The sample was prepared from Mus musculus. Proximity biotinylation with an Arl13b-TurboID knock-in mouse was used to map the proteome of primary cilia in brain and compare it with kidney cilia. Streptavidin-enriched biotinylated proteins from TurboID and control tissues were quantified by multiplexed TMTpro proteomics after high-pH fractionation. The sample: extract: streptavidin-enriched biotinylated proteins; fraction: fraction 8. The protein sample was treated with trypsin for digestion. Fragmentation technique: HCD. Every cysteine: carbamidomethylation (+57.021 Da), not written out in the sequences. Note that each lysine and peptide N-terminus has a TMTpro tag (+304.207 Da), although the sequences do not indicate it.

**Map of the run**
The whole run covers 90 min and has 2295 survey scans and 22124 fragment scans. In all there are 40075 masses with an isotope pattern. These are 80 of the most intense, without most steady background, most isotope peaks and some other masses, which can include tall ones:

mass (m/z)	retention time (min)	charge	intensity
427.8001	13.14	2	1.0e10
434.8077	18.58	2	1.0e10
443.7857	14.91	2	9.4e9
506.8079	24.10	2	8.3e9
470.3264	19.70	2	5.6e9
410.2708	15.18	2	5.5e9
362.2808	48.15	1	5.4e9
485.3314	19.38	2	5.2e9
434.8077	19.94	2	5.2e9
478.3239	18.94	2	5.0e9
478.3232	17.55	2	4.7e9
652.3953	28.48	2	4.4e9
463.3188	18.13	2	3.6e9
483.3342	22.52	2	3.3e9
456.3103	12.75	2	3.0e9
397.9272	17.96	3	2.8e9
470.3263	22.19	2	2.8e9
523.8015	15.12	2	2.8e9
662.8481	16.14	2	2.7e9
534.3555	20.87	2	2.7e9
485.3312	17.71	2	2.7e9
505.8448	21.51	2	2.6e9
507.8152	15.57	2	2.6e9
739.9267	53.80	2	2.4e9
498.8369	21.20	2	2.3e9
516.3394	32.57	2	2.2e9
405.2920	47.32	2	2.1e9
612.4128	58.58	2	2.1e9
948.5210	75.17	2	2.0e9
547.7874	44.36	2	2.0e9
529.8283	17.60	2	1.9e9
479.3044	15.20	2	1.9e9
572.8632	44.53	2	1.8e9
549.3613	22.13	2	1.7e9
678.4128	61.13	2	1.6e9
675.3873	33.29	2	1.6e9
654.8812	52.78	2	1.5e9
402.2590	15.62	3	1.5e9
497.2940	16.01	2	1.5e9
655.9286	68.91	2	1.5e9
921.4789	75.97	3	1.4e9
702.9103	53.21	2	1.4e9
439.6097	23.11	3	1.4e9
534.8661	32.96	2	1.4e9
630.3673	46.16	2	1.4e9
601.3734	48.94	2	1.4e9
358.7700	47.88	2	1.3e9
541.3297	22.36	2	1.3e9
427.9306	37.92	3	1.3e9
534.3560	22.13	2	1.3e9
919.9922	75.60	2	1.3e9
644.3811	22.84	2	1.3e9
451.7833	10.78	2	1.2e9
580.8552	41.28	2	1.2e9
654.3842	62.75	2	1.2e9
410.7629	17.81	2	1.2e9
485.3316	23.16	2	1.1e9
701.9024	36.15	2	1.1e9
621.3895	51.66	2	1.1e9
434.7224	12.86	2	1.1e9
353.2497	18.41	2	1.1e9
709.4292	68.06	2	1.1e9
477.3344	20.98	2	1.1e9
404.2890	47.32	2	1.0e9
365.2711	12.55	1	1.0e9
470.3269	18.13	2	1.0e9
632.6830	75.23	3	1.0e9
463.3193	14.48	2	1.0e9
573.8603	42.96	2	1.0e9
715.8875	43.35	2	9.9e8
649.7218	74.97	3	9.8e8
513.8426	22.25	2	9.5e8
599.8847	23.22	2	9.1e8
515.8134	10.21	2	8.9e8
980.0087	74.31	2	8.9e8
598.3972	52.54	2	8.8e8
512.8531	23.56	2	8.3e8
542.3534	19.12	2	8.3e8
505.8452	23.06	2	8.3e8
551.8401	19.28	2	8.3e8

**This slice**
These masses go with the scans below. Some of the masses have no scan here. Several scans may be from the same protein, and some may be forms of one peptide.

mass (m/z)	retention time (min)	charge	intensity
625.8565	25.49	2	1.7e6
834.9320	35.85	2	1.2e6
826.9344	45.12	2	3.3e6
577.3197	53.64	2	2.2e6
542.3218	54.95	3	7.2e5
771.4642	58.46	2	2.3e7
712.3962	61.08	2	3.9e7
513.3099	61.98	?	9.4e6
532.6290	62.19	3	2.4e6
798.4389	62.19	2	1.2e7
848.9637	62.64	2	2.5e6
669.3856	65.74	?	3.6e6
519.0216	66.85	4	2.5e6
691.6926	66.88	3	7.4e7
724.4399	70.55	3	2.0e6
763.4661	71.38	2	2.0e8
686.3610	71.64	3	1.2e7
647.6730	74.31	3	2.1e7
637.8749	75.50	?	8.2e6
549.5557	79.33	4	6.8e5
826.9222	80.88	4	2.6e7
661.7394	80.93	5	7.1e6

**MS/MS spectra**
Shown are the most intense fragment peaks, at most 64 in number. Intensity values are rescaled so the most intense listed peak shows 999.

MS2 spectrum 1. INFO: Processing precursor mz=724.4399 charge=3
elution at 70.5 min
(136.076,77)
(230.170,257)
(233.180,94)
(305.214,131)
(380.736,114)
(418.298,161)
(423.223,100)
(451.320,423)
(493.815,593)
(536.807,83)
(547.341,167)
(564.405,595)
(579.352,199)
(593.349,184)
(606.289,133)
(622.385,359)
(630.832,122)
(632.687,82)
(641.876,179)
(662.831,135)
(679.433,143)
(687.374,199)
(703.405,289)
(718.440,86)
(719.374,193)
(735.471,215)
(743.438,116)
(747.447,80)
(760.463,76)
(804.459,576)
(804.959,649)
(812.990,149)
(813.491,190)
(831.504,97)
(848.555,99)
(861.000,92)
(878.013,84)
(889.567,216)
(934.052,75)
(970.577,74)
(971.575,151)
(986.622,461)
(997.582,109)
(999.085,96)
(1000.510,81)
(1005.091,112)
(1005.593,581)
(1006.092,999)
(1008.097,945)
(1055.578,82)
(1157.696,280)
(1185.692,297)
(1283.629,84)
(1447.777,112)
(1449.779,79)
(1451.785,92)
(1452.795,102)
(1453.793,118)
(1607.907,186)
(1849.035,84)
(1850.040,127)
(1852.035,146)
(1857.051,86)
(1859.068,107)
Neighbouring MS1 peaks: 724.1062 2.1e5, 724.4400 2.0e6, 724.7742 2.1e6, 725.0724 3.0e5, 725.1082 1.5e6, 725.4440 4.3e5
Best match: IEGRPGASLPPLN(+0.98)LK [99%]
Fragment assignments: 451.320 (y1), 564.405 (y2), 679.433 (y3), 889.567 (y5), 986.622 (y6), 493.815 (y6++), 812.990 (y13++), 418.298 (b1), 547.341 (b2), 760.463 (b4), 380.736 (b4++), 536.807 (b8++), 1185.692 (b9), 593.349 (b9++), 641.876 (b10++), 1607.907 (b13), 804.459 (b13++), 861.000 (b14++), 743.438 (b4-NH3), 1055.578 (b8-NH3), 1157.696 (a9), 718.440 (precursor-H2O+++), 423.223 (int. PPLN(+0.98)), 305.214 (whole tag), 804.959 (b13++ isotope), 813.491 (y13++ isotope)

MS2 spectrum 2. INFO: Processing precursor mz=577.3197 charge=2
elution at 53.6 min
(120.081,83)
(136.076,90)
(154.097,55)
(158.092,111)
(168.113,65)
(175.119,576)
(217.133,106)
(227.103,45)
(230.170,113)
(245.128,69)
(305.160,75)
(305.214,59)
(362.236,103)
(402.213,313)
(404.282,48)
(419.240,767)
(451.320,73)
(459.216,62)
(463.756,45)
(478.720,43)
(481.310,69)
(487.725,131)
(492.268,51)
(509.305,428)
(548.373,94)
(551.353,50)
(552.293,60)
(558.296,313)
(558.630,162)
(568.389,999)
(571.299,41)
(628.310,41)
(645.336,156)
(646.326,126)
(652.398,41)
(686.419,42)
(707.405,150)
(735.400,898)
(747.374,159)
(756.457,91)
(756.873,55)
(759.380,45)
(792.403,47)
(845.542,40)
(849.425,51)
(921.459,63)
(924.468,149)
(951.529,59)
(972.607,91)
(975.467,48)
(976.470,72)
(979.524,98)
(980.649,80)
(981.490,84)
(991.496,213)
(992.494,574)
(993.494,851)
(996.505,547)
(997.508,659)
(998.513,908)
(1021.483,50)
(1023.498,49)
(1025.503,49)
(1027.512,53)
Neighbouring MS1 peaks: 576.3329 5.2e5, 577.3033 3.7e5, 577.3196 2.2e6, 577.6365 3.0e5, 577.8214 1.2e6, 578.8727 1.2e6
Best match: GFPEPFR [85%]; else none of these [15%]
Fragment assignments: 175.119 (y1), 419.240 (y3), 645.336 (y5), 792.403 (y6), 362.236 (b1), 509.305 (b2), 735.400 (b4), 979.524 (b6), 158.092 (y1-NH3), 305.160 (y2-NH3), 402.213 (y3-NH3), 628.310 (y5-NH3), 481.310 (a2), 707.405 (a4), 951.529 (a6), 120.081 (Imm-F), 305.214 (whole tag)

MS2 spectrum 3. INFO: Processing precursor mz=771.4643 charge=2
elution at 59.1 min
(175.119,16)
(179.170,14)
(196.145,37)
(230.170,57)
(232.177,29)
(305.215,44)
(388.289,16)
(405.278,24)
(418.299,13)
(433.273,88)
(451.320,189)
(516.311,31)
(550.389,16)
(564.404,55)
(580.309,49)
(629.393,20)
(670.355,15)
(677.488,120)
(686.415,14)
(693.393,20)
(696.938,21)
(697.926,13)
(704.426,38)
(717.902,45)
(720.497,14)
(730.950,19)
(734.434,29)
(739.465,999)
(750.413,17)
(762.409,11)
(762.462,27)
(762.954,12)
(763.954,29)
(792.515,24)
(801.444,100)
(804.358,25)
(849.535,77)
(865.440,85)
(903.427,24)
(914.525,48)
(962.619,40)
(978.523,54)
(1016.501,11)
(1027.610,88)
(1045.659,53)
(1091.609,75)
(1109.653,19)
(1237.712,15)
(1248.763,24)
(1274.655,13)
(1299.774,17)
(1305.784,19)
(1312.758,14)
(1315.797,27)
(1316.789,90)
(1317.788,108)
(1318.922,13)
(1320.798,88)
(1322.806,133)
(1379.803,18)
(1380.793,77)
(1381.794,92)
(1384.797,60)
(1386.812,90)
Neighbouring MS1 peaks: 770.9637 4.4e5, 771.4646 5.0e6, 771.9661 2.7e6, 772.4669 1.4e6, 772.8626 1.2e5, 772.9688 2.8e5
Best match: QM(+15.99)LGDLIK [99%]
Fragment assignments: 451.320 (y1), 564.404 (y2), 677.488 (y3), 792.515 (y4), 849.535 (y5), 962.619 (y6), 1109.653 (y7), 433.273 (b1), 580.309 (b2), 693.393 (b3), 750.413 (b4), 865.440 (b5), 978.523 (b6), 1091.609 (b7), 1045.659 (y7-CH4SO), 516.311 (b2-CH4SO), 629.393 (b3-CH4SO), 686.415 (b4-CH4SO), 801.444 (b5-CH4SO), 914.525 (b6-CH4SO), 1027.610 (b7-CH4SO), 405.278 (a1), 739.465 (precursor-CH4SO++), 762.462 (precursor-H2O++), 762.954 (precursor-NH3++), 305.215 (whole tag)

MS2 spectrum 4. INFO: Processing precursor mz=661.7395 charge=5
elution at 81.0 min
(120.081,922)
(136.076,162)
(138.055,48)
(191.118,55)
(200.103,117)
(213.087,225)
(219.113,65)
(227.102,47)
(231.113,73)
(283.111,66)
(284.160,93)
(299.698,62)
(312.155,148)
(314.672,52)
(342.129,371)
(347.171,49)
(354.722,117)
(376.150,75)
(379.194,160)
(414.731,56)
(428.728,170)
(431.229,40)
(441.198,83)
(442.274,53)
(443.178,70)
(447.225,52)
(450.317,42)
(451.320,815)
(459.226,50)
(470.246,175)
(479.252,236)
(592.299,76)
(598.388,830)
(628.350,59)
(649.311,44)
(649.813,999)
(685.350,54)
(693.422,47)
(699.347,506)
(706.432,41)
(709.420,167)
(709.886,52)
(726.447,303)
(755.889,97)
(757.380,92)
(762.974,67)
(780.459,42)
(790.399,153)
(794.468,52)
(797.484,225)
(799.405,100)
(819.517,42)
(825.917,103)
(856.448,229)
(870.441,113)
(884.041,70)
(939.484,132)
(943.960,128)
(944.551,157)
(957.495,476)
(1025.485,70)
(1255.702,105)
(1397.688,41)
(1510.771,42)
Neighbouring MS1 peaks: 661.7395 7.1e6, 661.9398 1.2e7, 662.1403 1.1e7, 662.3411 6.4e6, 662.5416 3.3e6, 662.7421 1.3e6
Best match: HGEEVTPEDVLSAAM(+15.99)YPDVFAQFK [99%]
Fragment assignments: 451.320 (y1), 598.388 (y2), 299.698 (y2++), 726.447 (y3), 797.484 (y4), 944.551 (y5), 1255.702 (y8), 628.350 (y8++), 709.886 (y9++), 442.274 (b1), 314.672 (b3++), 757.380 (b4), 379.194 (b4++), 856.448 (b5), 428.728 (b5++), 957.495 (b6), 479.252 (b6++), 592.299 (b8++), 649.813 (b9++), 1397.688 (b10), 699.347 (b10++), 1510.771 (b11), 755.889 (b11++), 799.405 (b12++), 870.441 (b14++), 943.960 (b15++), 1025.485 (b16++), 709.420 (y3-NH3), 780.459 (y4-NH3), 939.484 (b6-H2O), 470.246 (b6-H2O++), 790.399 (b12-H2O++), 825.917 (b13-H2O++), 191.118 (int. FA-CO), 200.103 (int. AQ), 213.087 (int. PD), 219.113 (int. FA), 227.102 (int. PE), 312.155 (int. PDV), 342.129 (int. PED), 347.171 (int. FAQ), 376.150 (int. YPD), 441.198 (int. PEDV), 443.178 (int. TPED), 459.226 (int. PDVF), 120.081 (Imm-F), 136.076 (Imm-Y)

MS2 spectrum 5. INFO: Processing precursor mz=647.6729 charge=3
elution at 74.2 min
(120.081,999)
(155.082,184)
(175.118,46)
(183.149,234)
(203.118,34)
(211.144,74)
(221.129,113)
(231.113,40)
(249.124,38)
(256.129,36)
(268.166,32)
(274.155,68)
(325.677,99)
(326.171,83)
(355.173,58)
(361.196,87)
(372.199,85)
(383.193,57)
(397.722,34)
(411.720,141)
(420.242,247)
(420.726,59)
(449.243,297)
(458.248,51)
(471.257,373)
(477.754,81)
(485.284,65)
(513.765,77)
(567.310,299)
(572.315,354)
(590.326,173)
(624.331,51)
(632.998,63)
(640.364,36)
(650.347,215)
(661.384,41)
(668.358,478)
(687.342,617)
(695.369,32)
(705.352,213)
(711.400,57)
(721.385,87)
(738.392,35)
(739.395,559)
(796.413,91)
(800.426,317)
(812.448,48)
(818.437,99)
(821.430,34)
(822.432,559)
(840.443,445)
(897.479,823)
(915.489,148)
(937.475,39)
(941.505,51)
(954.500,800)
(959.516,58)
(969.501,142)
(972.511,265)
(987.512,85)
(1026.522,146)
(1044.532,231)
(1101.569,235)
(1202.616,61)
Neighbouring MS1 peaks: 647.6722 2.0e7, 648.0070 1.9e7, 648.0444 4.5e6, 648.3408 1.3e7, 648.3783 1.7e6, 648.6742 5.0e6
Best match: none found

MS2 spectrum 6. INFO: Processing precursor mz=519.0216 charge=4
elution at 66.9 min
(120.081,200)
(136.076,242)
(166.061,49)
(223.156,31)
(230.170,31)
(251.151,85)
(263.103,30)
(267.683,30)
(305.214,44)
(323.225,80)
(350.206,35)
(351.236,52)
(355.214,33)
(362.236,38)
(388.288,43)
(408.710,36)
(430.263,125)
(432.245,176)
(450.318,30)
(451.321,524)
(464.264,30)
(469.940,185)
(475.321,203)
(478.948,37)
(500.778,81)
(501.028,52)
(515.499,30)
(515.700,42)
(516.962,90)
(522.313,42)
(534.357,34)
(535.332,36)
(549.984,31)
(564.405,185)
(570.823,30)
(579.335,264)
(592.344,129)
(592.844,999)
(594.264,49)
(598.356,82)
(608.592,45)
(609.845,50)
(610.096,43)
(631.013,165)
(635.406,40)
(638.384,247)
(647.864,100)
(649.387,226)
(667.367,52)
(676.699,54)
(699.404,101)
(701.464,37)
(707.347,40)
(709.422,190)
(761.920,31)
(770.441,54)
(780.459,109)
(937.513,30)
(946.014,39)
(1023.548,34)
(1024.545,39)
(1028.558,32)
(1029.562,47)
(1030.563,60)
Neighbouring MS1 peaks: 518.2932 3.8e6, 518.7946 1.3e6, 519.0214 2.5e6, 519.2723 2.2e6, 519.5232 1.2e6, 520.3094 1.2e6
Best match: GLYAAFDCTATM(+15.99)K [99%]
Fragment assignments: 451.321 (y1), 598.356 (y2), 699.404 (y3), 350.206 (y3++), 770.441 (y4), 362.236 (b1), 475.321 (b2), 638.384 (b3), 709.422 (b4), 780.459 (b5), 534.357 (y2-CH4SO), 635.406 (y3-CH4SO), 1024.545 (b7-H2O), 120.081 (Imm-F), 136.076 (Imm-Y), 305.214 (whole tag)

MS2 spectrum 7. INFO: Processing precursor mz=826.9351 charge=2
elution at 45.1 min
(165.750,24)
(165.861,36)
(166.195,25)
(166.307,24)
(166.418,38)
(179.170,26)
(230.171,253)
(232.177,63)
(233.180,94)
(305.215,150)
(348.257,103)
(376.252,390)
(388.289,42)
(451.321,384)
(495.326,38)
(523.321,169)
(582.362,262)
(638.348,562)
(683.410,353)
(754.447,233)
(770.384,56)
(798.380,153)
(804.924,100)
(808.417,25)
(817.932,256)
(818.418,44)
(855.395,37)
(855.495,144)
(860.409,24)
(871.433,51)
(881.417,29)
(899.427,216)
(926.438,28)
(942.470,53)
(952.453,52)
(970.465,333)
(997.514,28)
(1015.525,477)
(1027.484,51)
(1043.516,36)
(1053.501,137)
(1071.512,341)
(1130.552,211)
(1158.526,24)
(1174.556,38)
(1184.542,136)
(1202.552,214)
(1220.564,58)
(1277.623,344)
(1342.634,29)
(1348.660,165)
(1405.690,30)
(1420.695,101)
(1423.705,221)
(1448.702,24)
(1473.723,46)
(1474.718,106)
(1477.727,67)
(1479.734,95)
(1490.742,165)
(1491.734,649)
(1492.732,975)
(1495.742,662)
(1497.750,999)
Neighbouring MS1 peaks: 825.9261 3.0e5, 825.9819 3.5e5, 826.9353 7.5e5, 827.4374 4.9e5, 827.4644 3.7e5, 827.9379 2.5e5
Best match: AFDCTATMK [99%]
Fragment assignments: 451.321 (y1), 582.362 (y2), 683.410 (y3), 754.447 (y4), 855.495 (y5), 1015.525 (y6), 1130.552 (y7), 1277.623 (y8), 376.252 (b1), 523.321 (b2), 638.348 (b3), 798.380 (b4), 899.427 (b5), 970.465 (b6), 1071.512 (b7), 1202.552 (b8), 997.514 (y6-H2O), 881.417 (b5-H2O), 952.453 (b6-H2O), 1053.501 (b7-H2O), 1184.542 (b8-H2O), 348.257 (a1), 495.326 (a2), 770.384 (a4), 871.433 (a5), 942.470 (a6), 1043.516 (a7), 1174.556 (a8), 817.932 (precursor-H2O++), 818.418 (precursor-NH3++), 305.215 (whole tag)

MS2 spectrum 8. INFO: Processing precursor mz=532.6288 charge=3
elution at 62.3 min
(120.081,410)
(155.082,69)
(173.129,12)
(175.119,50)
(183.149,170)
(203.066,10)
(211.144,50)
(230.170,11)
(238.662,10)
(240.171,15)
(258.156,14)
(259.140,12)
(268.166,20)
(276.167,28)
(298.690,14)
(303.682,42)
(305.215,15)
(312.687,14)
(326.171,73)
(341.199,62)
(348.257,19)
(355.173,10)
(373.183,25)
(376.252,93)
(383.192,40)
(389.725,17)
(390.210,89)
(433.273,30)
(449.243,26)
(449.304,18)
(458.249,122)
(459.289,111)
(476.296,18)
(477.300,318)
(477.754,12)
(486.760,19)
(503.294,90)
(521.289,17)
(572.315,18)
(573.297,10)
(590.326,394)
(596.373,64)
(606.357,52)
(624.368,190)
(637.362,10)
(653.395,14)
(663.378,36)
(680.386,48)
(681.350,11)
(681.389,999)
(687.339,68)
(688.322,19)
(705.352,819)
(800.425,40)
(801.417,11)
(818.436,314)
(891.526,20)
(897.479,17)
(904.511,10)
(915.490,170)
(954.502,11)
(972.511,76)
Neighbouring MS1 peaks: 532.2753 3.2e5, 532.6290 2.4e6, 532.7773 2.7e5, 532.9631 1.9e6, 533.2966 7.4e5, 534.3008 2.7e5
Best match: ATFGPLDSLNTR [99%]
Fragment assignments: 175.119 (y1), 276.167 (y2), 390.210 (y3), 503.294 (y4), 590.326 (y5), 705.352 (y6), 818.436 (y7), 915.490 (y8), 458.249 (y8++), 972.511 (y9), 486.760 (y9++), 376.252 (b1), 477.300 (b2), 624.368 (b3), 681.389 (b4), 891.526 (b6), 258.156 (y2-H2O), 259.140 (y2-NH3), 373.183 (y3-NH3), 572.315 (y5-H2O), 573.297 (y5-NH3), 687.339 (y6-H2O), 688.322 (y6-NH3), 800.425 (y7-H2O), 801.417 (y7-NH3), 897.479 (y8-H2O), 449.243 (y8-H2O++), 954.502 (y9-H2O), 477.754 (y9-H2O++), 459.289 (b2-H2O), 606.357 (b3-H2O), 663.378 (b4-H2O), 348.257 (a1), 449.304 (a2), 596.373 (a3), 653.395 (a4), 155.082 (int. GP), 183.149 (int. PL-CO), 203.066 (int. DS), 211.144 (int. PL), 268.166 (int. GPL), 326.171 (int. PLD), 383.192 (int. GPLD), 120.081 (Imm-F), 305.215 (whole tag)

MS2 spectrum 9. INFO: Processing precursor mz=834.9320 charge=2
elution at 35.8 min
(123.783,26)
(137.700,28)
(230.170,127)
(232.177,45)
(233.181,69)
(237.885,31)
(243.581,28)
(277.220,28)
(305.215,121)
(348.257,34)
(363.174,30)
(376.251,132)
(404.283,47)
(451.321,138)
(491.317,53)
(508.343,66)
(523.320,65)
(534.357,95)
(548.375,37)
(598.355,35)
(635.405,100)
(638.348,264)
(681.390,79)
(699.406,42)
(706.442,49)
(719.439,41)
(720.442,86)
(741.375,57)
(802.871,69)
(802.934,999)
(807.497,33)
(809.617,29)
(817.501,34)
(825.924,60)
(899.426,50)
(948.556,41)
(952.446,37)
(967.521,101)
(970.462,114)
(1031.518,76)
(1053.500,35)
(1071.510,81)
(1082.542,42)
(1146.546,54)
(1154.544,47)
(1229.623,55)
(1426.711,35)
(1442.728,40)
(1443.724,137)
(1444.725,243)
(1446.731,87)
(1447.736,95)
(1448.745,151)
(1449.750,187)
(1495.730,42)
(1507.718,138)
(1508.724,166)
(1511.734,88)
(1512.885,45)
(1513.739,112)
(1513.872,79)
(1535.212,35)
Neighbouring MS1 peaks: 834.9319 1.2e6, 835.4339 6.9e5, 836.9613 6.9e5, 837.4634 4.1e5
Against scan 7, this peptide measures about 15.99 Da heavier. Shared peaks include scan 7's b1, b2, b3, b5, b6, b7 and y1. Moved by the same mass: that scan's y2 to 598.355, y3 to 699.406, y6 to 1031.518, y7 to 1146.546.
Best match: AFDCTATM(+15.99)K [99%]
Fragment assignments: 451.321 (y1), 598.355 (y2), 699.406 (y3), 1031.518 (y6), 1146.546 (y7), 376.251 (b1), 523.320 (b2), 638.348 (b3), 899.426 (b5), 970.462 (b6), 1071.510 (b7), 534.357 (y2-CH4SO), 635.405 (y3-CH4SO), 681.390 (y3-H2O), 706.442 (y4-CH4SO), 967.521 (y6-CH4SO), 1082.542 (y7-CH4SO), 1229.623 (y8-CH4SO), 952.446 (b6-H2O), 1053.500 (b7-H2O), 1154.544 (b8-CH4SO), 348.257 (a1), 802.934 (precursor-CH4SO++), 825.924 (precursor-H2O++), 305.215 (whole tag)

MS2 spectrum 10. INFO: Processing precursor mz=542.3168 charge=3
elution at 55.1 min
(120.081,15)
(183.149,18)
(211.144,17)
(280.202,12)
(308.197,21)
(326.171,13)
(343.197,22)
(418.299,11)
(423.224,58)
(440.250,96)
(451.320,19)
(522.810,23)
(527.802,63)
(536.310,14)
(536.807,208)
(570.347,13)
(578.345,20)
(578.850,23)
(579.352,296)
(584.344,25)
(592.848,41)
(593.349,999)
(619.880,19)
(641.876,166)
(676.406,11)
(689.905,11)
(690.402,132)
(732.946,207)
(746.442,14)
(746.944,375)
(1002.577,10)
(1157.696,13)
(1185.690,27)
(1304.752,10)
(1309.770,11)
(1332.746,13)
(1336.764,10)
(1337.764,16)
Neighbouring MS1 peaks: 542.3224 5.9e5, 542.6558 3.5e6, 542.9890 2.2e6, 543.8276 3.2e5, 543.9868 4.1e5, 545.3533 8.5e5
Compared with scan 1, the neutral mass is about 546.37 Da lighter. Shared peaks include that scan's b1, b8++, b9, b9++ and b10++. Shifted by that mass: that scan's y5 to 343.197 (y3 here), y6 to 440.250 (y4 here).
Best match: IEGRPGASLPPLN [99%]
Fragment assignments: 343.197 (y3), 440.250 (y4), 418.299 (b1), 536.807 (b8++), 1185.690 (b9), 593.349 (b9++), 641.876 (b10++), 690.402 (b11++), 746.944 (b12++), 326.171 (y3-NH3), 423.224 (y4-NH3), 527.802 (b8-H2O++), 584.344 (b9-H2O++), 1157.696 (a9), 536.310 (precursor-H2O+++), 183.149 (int. LP-CO), 211.144 (int. LP), 308.197 (int. LPP)

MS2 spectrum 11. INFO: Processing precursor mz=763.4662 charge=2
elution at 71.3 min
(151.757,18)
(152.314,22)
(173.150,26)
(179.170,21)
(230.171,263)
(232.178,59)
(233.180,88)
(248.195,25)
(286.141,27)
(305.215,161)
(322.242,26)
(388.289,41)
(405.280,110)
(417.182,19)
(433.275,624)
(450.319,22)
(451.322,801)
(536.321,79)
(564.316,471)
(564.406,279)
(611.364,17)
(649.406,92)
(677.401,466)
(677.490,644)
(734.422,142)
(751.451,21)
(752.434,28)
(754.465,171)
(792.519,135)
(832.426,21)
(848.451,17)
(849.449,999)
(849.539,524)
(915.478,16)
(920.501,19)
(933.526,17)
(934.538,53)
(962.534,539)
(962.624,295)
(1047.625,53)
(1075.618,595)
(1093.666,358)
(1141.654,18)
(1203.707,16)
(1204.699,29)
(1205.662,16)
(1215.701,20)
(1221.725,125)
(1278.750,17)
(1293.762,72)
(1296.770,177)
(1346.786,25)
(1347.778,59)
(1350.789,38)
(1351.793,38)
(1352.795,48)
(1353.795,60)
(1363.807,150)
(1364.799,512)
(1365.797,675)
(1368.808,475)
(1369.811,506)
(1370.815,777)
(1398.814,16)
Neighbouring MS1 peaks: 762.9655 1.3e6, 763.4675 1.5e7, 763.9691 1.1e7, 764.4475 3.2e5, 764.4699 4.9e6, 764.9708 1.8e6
Relative to scan 3, the neutral mass is about 16.00 Da lighter. Shared peaks include that scan's b1, y1, y2, y3, y4, y5 and y6. Moved by the same mass: that scan's b2 to 564.316, b3 to 677.401, b4 to 734.422, b5 to 849.449, b6 to 962.534.
Best match: QMLGDLIK [99%]
Fragment assignments: 451.322 (y1), 564.406 (y2), 677.490 (y3), 792.519 (y4), 849.539 (y5), 962.624 (y6), 1093.666 (y7), 433.275 (b1), 564.316 (b2), 677.401 (b3), 734.422 (b4), 849.449 (b5), 962.534 (b6), 1075.618 (b7), 832.426 (b5-NH3), 405.280 (a1), 536.321 (a2), 649.406 (a3), 934.538 (a6), 1047.625 (a7), 754.465 (precursor-H2O++), 286.141 (int. LGD), 417.182 (int. MLGD), 305.215 (whole tag)

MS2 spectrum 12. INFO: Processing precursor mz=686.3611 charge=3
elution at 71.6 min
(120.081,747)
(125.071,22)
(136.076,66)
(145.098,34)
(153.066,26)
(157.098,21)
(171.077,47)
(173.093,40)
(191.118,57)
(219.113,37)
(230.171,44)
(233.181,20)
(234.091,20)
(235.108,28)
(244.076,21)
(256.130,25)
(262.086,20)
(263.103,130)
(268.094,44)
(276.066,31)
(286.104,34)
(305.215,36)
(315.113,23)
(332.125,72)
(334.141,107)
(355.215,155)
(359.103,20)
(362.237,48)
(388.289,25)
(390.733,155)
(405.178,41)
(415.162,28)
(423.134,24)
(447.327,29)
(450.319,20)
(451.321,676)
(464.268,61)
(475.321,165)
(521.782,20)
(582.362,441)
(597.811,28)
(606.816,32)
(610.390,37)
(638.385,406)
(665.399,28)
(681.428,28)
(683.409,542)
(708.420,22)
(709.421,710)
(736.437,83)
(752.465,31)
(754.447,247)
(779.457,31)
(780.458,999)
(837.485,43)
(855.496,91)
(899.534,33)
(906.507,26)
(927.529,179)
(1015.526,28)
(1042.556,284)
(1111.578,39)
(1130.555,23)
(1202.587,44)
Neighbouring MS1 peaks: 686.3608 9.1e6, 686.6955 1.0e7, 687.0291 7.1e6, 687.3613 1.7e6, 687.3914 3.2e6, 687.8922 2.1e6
Relative to scan 6, the neutral mass is about 16.00 Da lighter. The peaks in common include scan 6's b1, b2, b3, b4, b5 and y1. Shifted by that mass: scan 6's y2 to 582.362, y3 to 683.409, y4 to 754.447.
Best match: GLYAAFDCTATMK [99%]
Fragment assignments: 451.321 (y1), 582.362 (y2), 683.409 (y3), 754.447 (y4), 855.496 (y5), 1015.526 (y6), 1130.555 (y7), 362.237 (b1), 475.321 (b2), 638.385 (b3), 709.421 (b4), 780.458 (b5), 927.529 (b6), 1042.556 (b7), 1202.587 (b8), 665.399 (y3-H2O), 736.437 (y4-H2O), 837.485 (y5-H2O), 447.327 (a2), 610.390 (a3), 681.428 (a4), 752.465 (a5), 899.534 (a6), 145.098 (int. TA-CO), 173.093 (int. TA), 191.118 (int. AF-CO), 219.113 (int. AF), 234.091 (int. CT-CO), 235.108 (int. YA), 244.076 (int. CT-H2O), 262.086 (int. CT), 263.103 (int. FD), 276.066 (int. DC), 334.141 (int. AFD), 405.178 (int. AAFD), 423.134 (int. FDC), 120.081 (Imm-F), 136.076 (Imm-Y), 305.215 (whole tag)

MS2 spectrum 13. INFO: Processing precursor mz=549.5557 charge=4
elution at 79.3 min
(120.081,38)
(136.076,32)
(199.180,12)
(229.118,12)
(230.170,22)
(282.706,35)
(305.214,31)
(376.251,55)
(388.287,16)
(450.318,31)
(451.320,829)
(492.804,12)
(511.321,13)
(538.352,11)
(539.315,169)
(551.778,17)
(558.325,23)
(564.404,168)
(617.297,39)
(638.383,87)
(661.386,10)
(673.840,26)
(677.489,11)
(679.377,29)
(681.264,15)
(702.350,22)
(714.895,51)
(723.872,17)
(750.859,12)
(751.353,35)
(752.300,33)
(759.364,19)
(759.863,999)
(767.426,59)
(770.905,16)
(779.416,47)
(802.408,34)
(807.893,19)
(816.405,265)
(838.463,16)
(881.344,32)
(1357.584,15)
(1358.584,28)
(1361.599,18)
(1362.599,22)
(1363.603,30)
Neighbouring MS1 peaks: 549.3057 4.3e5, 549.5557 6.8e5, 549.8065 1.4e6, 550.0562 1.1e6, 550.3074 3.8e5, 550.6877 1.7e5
Against scan 11, the neutral mass is about 669.28 Da heavier. Recurring here: that scan's y1, y2 and y3.
Best match: AYVEANQMLGDLIK with a sodium ion in place of a proton (+21.982 Da); the site is not settled [90%]
Fragment assignments: 451.320 (y1), 564.404 (y2), 282.706 (y2++), 677.489 (y3), 492.804 (y6++), 558.325 (y7++), 679.377 (y9++), 714.895 (y10++), 779.416 (y11++), 376.251 (b1), 539.315 (b2), 638.383 (b3), 767.426 (b4), 838.463 (b5), 770.905 (y11-NH3++), 511.321 (a2), 229.118 (int. VE), 136.076 (Imm-Y), 305.214 (whole tag)

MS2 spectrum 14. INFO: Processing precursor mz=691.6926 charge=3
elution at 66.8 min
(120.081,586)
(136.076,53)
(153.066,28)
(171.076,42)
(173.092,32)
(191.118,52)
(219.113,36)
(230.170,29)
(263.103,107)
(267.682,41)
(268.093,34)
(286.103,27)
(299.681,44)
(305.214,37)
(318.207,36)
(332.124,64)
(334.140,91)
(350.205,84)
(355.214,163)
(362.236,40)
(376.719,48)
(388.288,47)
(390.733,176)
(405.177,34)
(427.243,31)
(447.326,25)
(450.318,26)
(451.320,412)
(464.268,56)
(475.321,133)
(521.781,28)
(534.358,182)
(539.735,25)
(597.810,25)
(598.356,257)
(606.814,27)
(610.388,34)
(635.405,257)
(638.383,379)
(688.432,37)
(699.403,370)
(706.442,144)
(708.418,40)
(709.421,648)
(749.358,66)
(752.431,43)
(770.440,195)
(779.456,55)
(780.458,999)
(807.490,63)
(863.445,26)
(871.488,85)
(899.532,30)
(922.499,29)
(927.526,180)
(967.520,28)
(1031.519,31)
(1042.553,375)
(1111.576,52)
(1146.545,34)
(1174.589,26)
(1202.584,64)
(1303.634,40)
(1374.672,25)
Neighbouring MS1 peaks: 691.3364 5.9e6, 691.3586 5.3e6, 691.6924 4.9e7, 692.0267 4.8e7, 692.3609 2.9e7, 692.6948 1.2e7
The same neutral mass as scan 6, in a different charge state and at about the same time. Shared peaks include scan 6's b3, b4, b5, y1, y2, y3, y3++ and y4.
Best match: GLYAAFDCTATM(+15.99)K [99%]
Fragment assignments: 451.320 (y1), 598.356 (y2), 299.681 (y2++), 699.403 (y3), 350.205 (y3++), 770.440 (y4), 871.488 (y5), 1031.519 (y6), 1146.545 (y7), 362.236 (b1), 475.321 (b2), 638.383 (b3), 709.421 (b4), 780.458 (b5), 927.526 (b6), 1042.553 (b7), 1202.584 (b8), 1303.634 (b9), 1374.672 (b10), 534.358 (y2-CH4SO), 267.682 (y2-CH4SO++), 635.405 (y3-CH4SO), 318.207 (y3-CH4SO++), 706.442 (y4-CH4SO), 752.431 (y4-H2O), 376.719 (y4-H2O++), 807.490 (y5-CH4SO), 427.243 (y5-H2O++), 967.520 (y6-CH4SO), 447.326 (a2), 610.388 (a3), 899.532 (a6), 1174.589 (a8), 173.092 (int. TA), 191.118 (int. AF-CO), 219.113 (int. AF), 263.103 (int. FD), 334.140 (int. AFD), 405.177 (int. AAFD), 120.081 (Imm-F), 136.076 (Imm-Y), 305.214 (whole tag)

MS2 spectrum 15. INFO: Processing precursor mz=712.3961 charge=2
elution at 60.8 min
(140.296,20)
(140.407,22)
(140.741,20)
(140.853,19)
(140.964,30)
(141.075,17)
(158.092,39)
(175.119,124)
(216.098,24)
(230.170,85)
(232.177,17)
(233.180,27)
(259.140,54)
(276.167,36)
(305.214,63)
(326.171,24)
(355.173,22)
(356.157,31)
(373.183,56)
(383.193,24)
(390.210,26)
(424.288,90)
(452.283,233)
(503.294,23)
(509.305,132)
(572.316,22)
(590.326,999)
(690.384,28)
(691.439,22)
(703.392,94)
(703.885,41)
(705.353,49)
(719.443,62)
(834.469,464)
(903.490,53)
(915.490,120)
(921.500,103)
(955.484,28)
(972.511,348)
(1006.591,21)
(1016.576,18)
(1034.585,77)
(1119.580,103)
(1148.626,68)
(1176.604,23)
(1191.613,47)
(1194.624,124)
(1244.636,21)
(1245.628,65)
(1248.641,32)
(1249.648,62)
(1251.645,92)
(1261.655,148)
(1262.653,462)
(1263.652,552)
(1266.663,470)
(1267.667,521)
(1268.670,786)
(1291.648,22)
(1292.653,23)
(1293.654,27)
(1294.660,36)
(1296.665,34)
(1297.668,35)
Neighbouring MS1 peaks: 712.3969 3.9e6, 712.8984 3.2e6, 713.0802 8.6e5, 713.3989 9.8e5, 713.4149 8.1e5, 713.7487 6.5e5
Relative to scan 8, this peptide measures about 172.09 Da lighter. Recurring here: that scan's y1, y2, y3, y4, y5, y6, y8 and y9. Moved by the same mass: scan 8's b3 to 452.283 (b1 here), b4 to 509.305 (b2 here), b6 to 719.443 (b4 here).
Best match: FGPLDSLNTR [99%]
Fragment assignments: 175.119 (y1), 276.167 (y2), 390.210 (y3), 503.294 (y4), 590.326 (y5), 705.353 (y6), 915.490 (y8), 972.511 (y9), 452.283 (b1), 509.305 (b2), 719.443 (b4), 834.469 (b5), 921.500 (b6), 1034.585 (b7), 1148.626 (b8), 158.092 (y1-NH3), 259.140 (y2-NH3), 373.183 (y3-NH3), 572.316 (y5-H2O), 955.484 (y9-NH3), 903.490 (b6-H2O), 1016.576 (b7-H2O), 424.288 (a1), 1006.591 (a7), 703.392 (precursor-H2O++), 703.885 (precursor-NH3++), 216.098 (int. NT), 326.171 (int. PLD), 383.193 (int. GPLD), 305.214 (whole tag)

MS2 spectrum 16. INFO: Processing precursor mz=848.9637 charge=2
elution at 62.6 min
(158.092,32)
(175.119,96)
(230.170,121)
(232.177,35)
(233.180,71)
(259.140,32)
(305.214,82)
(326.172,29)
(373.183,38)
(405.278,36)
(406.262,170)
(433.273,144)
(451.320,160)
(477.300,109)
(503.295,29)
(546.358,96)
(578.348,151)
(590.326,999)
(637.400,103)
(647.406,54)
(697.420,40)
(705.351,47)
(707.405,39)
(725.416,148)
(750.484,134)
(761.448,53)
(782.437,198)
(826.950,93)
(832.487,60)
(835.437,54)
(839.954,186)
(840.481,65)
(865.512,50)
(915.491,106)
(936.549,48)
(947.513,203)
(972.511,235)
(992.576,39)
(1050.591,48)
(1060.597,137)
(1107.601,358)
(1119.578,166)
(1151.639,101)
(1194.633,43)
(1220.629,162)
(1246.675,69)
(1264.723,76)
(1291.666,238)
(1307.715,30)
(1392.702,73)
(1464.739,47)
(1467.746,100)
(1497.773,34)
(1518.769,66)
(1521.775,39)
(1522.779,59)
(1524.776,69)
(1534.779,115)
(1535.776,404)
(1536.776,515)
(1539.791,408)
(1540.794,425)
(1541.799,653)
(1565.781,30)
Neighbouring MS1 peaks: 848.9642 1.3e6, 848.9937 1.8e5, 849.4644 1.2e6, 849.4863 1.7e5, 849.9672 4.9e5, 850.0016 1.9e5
Against scan 8, the neutral mass is about 101.05 Da heavier. Shared peaks include that scan's y1, y4, y5, y6, y8 and y9. Shifted by that mass: scan 8's b1 to 477.300 (b2 here), b2 to 578.348 (b3 here), b3 to 725.416 (b4 here), b4 to 782.437 (b5 here), b6 to 992.576 (b7 here).
Best match: TATFGPLDSLNTR [99%]
Fragment assignments: 175.119 (y1), 503.295 (y4), 590.326 (y5), 705.351 (y6), 915.491 (y8), 972.511 (y9), 1119.578 (y10), 1220.629 (y11), 1291.666 (y12), 406.262 (b1), 477.300 (b2), 578.348 (b3), 725.416 (b4), 782.437 (b5), 992.576 (b7), 1107.601 (b8), 1194.633 (b9), 1307.715 (b10), 158.092 (y1-NH3), 259.140 (y2-NH3), 373.183 (y3-NH3), 707.405 (b4-H2O), 697.420 (a4), 839.954 (precursor-H2O++), 326.172 (int. PLD), 305.214 (whole tag)

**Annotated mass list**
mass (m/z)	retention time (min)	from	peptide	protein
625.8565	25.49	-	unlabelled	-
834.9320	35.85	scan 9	AFDCTATM(+15.99)K	Pc
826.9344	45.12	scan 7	AFDCTATMK	Pc
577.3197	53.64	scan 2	GFPEPFR	Pc
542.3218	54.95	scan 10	IEGRPGASLPPLN	Pc
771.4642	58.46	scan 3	QM(+15.99)LGDLIK	Pc
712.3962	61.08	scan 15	FGPLDSLNTR	Pc
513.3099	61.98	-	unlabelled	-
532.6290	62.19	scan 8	ATFGPLDSLNTR	Pc
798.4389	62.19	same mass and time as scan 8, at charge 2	ATFGPLDSLNTR	Pc
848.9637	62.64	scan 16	TATFGPLDSLNTR	Pc
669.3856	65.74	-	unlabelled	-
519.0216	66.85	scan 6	GLYAAFDCTATM(+15.99)K	Pc
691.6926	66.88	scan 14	GLYAAFDCTATM(+15.99)K	Pc
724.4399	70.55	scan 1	IEGRPGASLPPLN(+0.98)LK	Pc
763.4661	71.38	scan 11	QMLGDLIK	Pc
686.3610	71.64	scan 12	GLYAAFDCTATMK	Pc
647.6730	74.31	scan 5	unlabelled	-
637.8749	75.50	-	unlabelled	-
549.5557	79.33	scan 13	AYVEANQMLGDLIK with a sodium ion in place of a proton (+21.982 Da) (unlocalised)	Pc
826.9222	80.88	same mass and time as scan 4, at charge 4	HGEEVTPEDVLSAAM(+15.99)YPDVFAQFK	Pc
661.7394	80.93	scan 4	HGEEVTPEDVLSAAM(+15.99)YPDVFAQFK	Pc

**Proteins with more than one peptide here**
- Scans 1, 2, 3, 4, 6, 7, 8, 9, 10, 11, 12, 13, 14, 15 and 16: 11 peptides of Pyruvate carboxylase, mitochondrial (Pc, Q05920). These scans cover residues 843-855, 893-906, 958-964, 974-988, 998-1021 and 1024-1036 of its 1178 residues.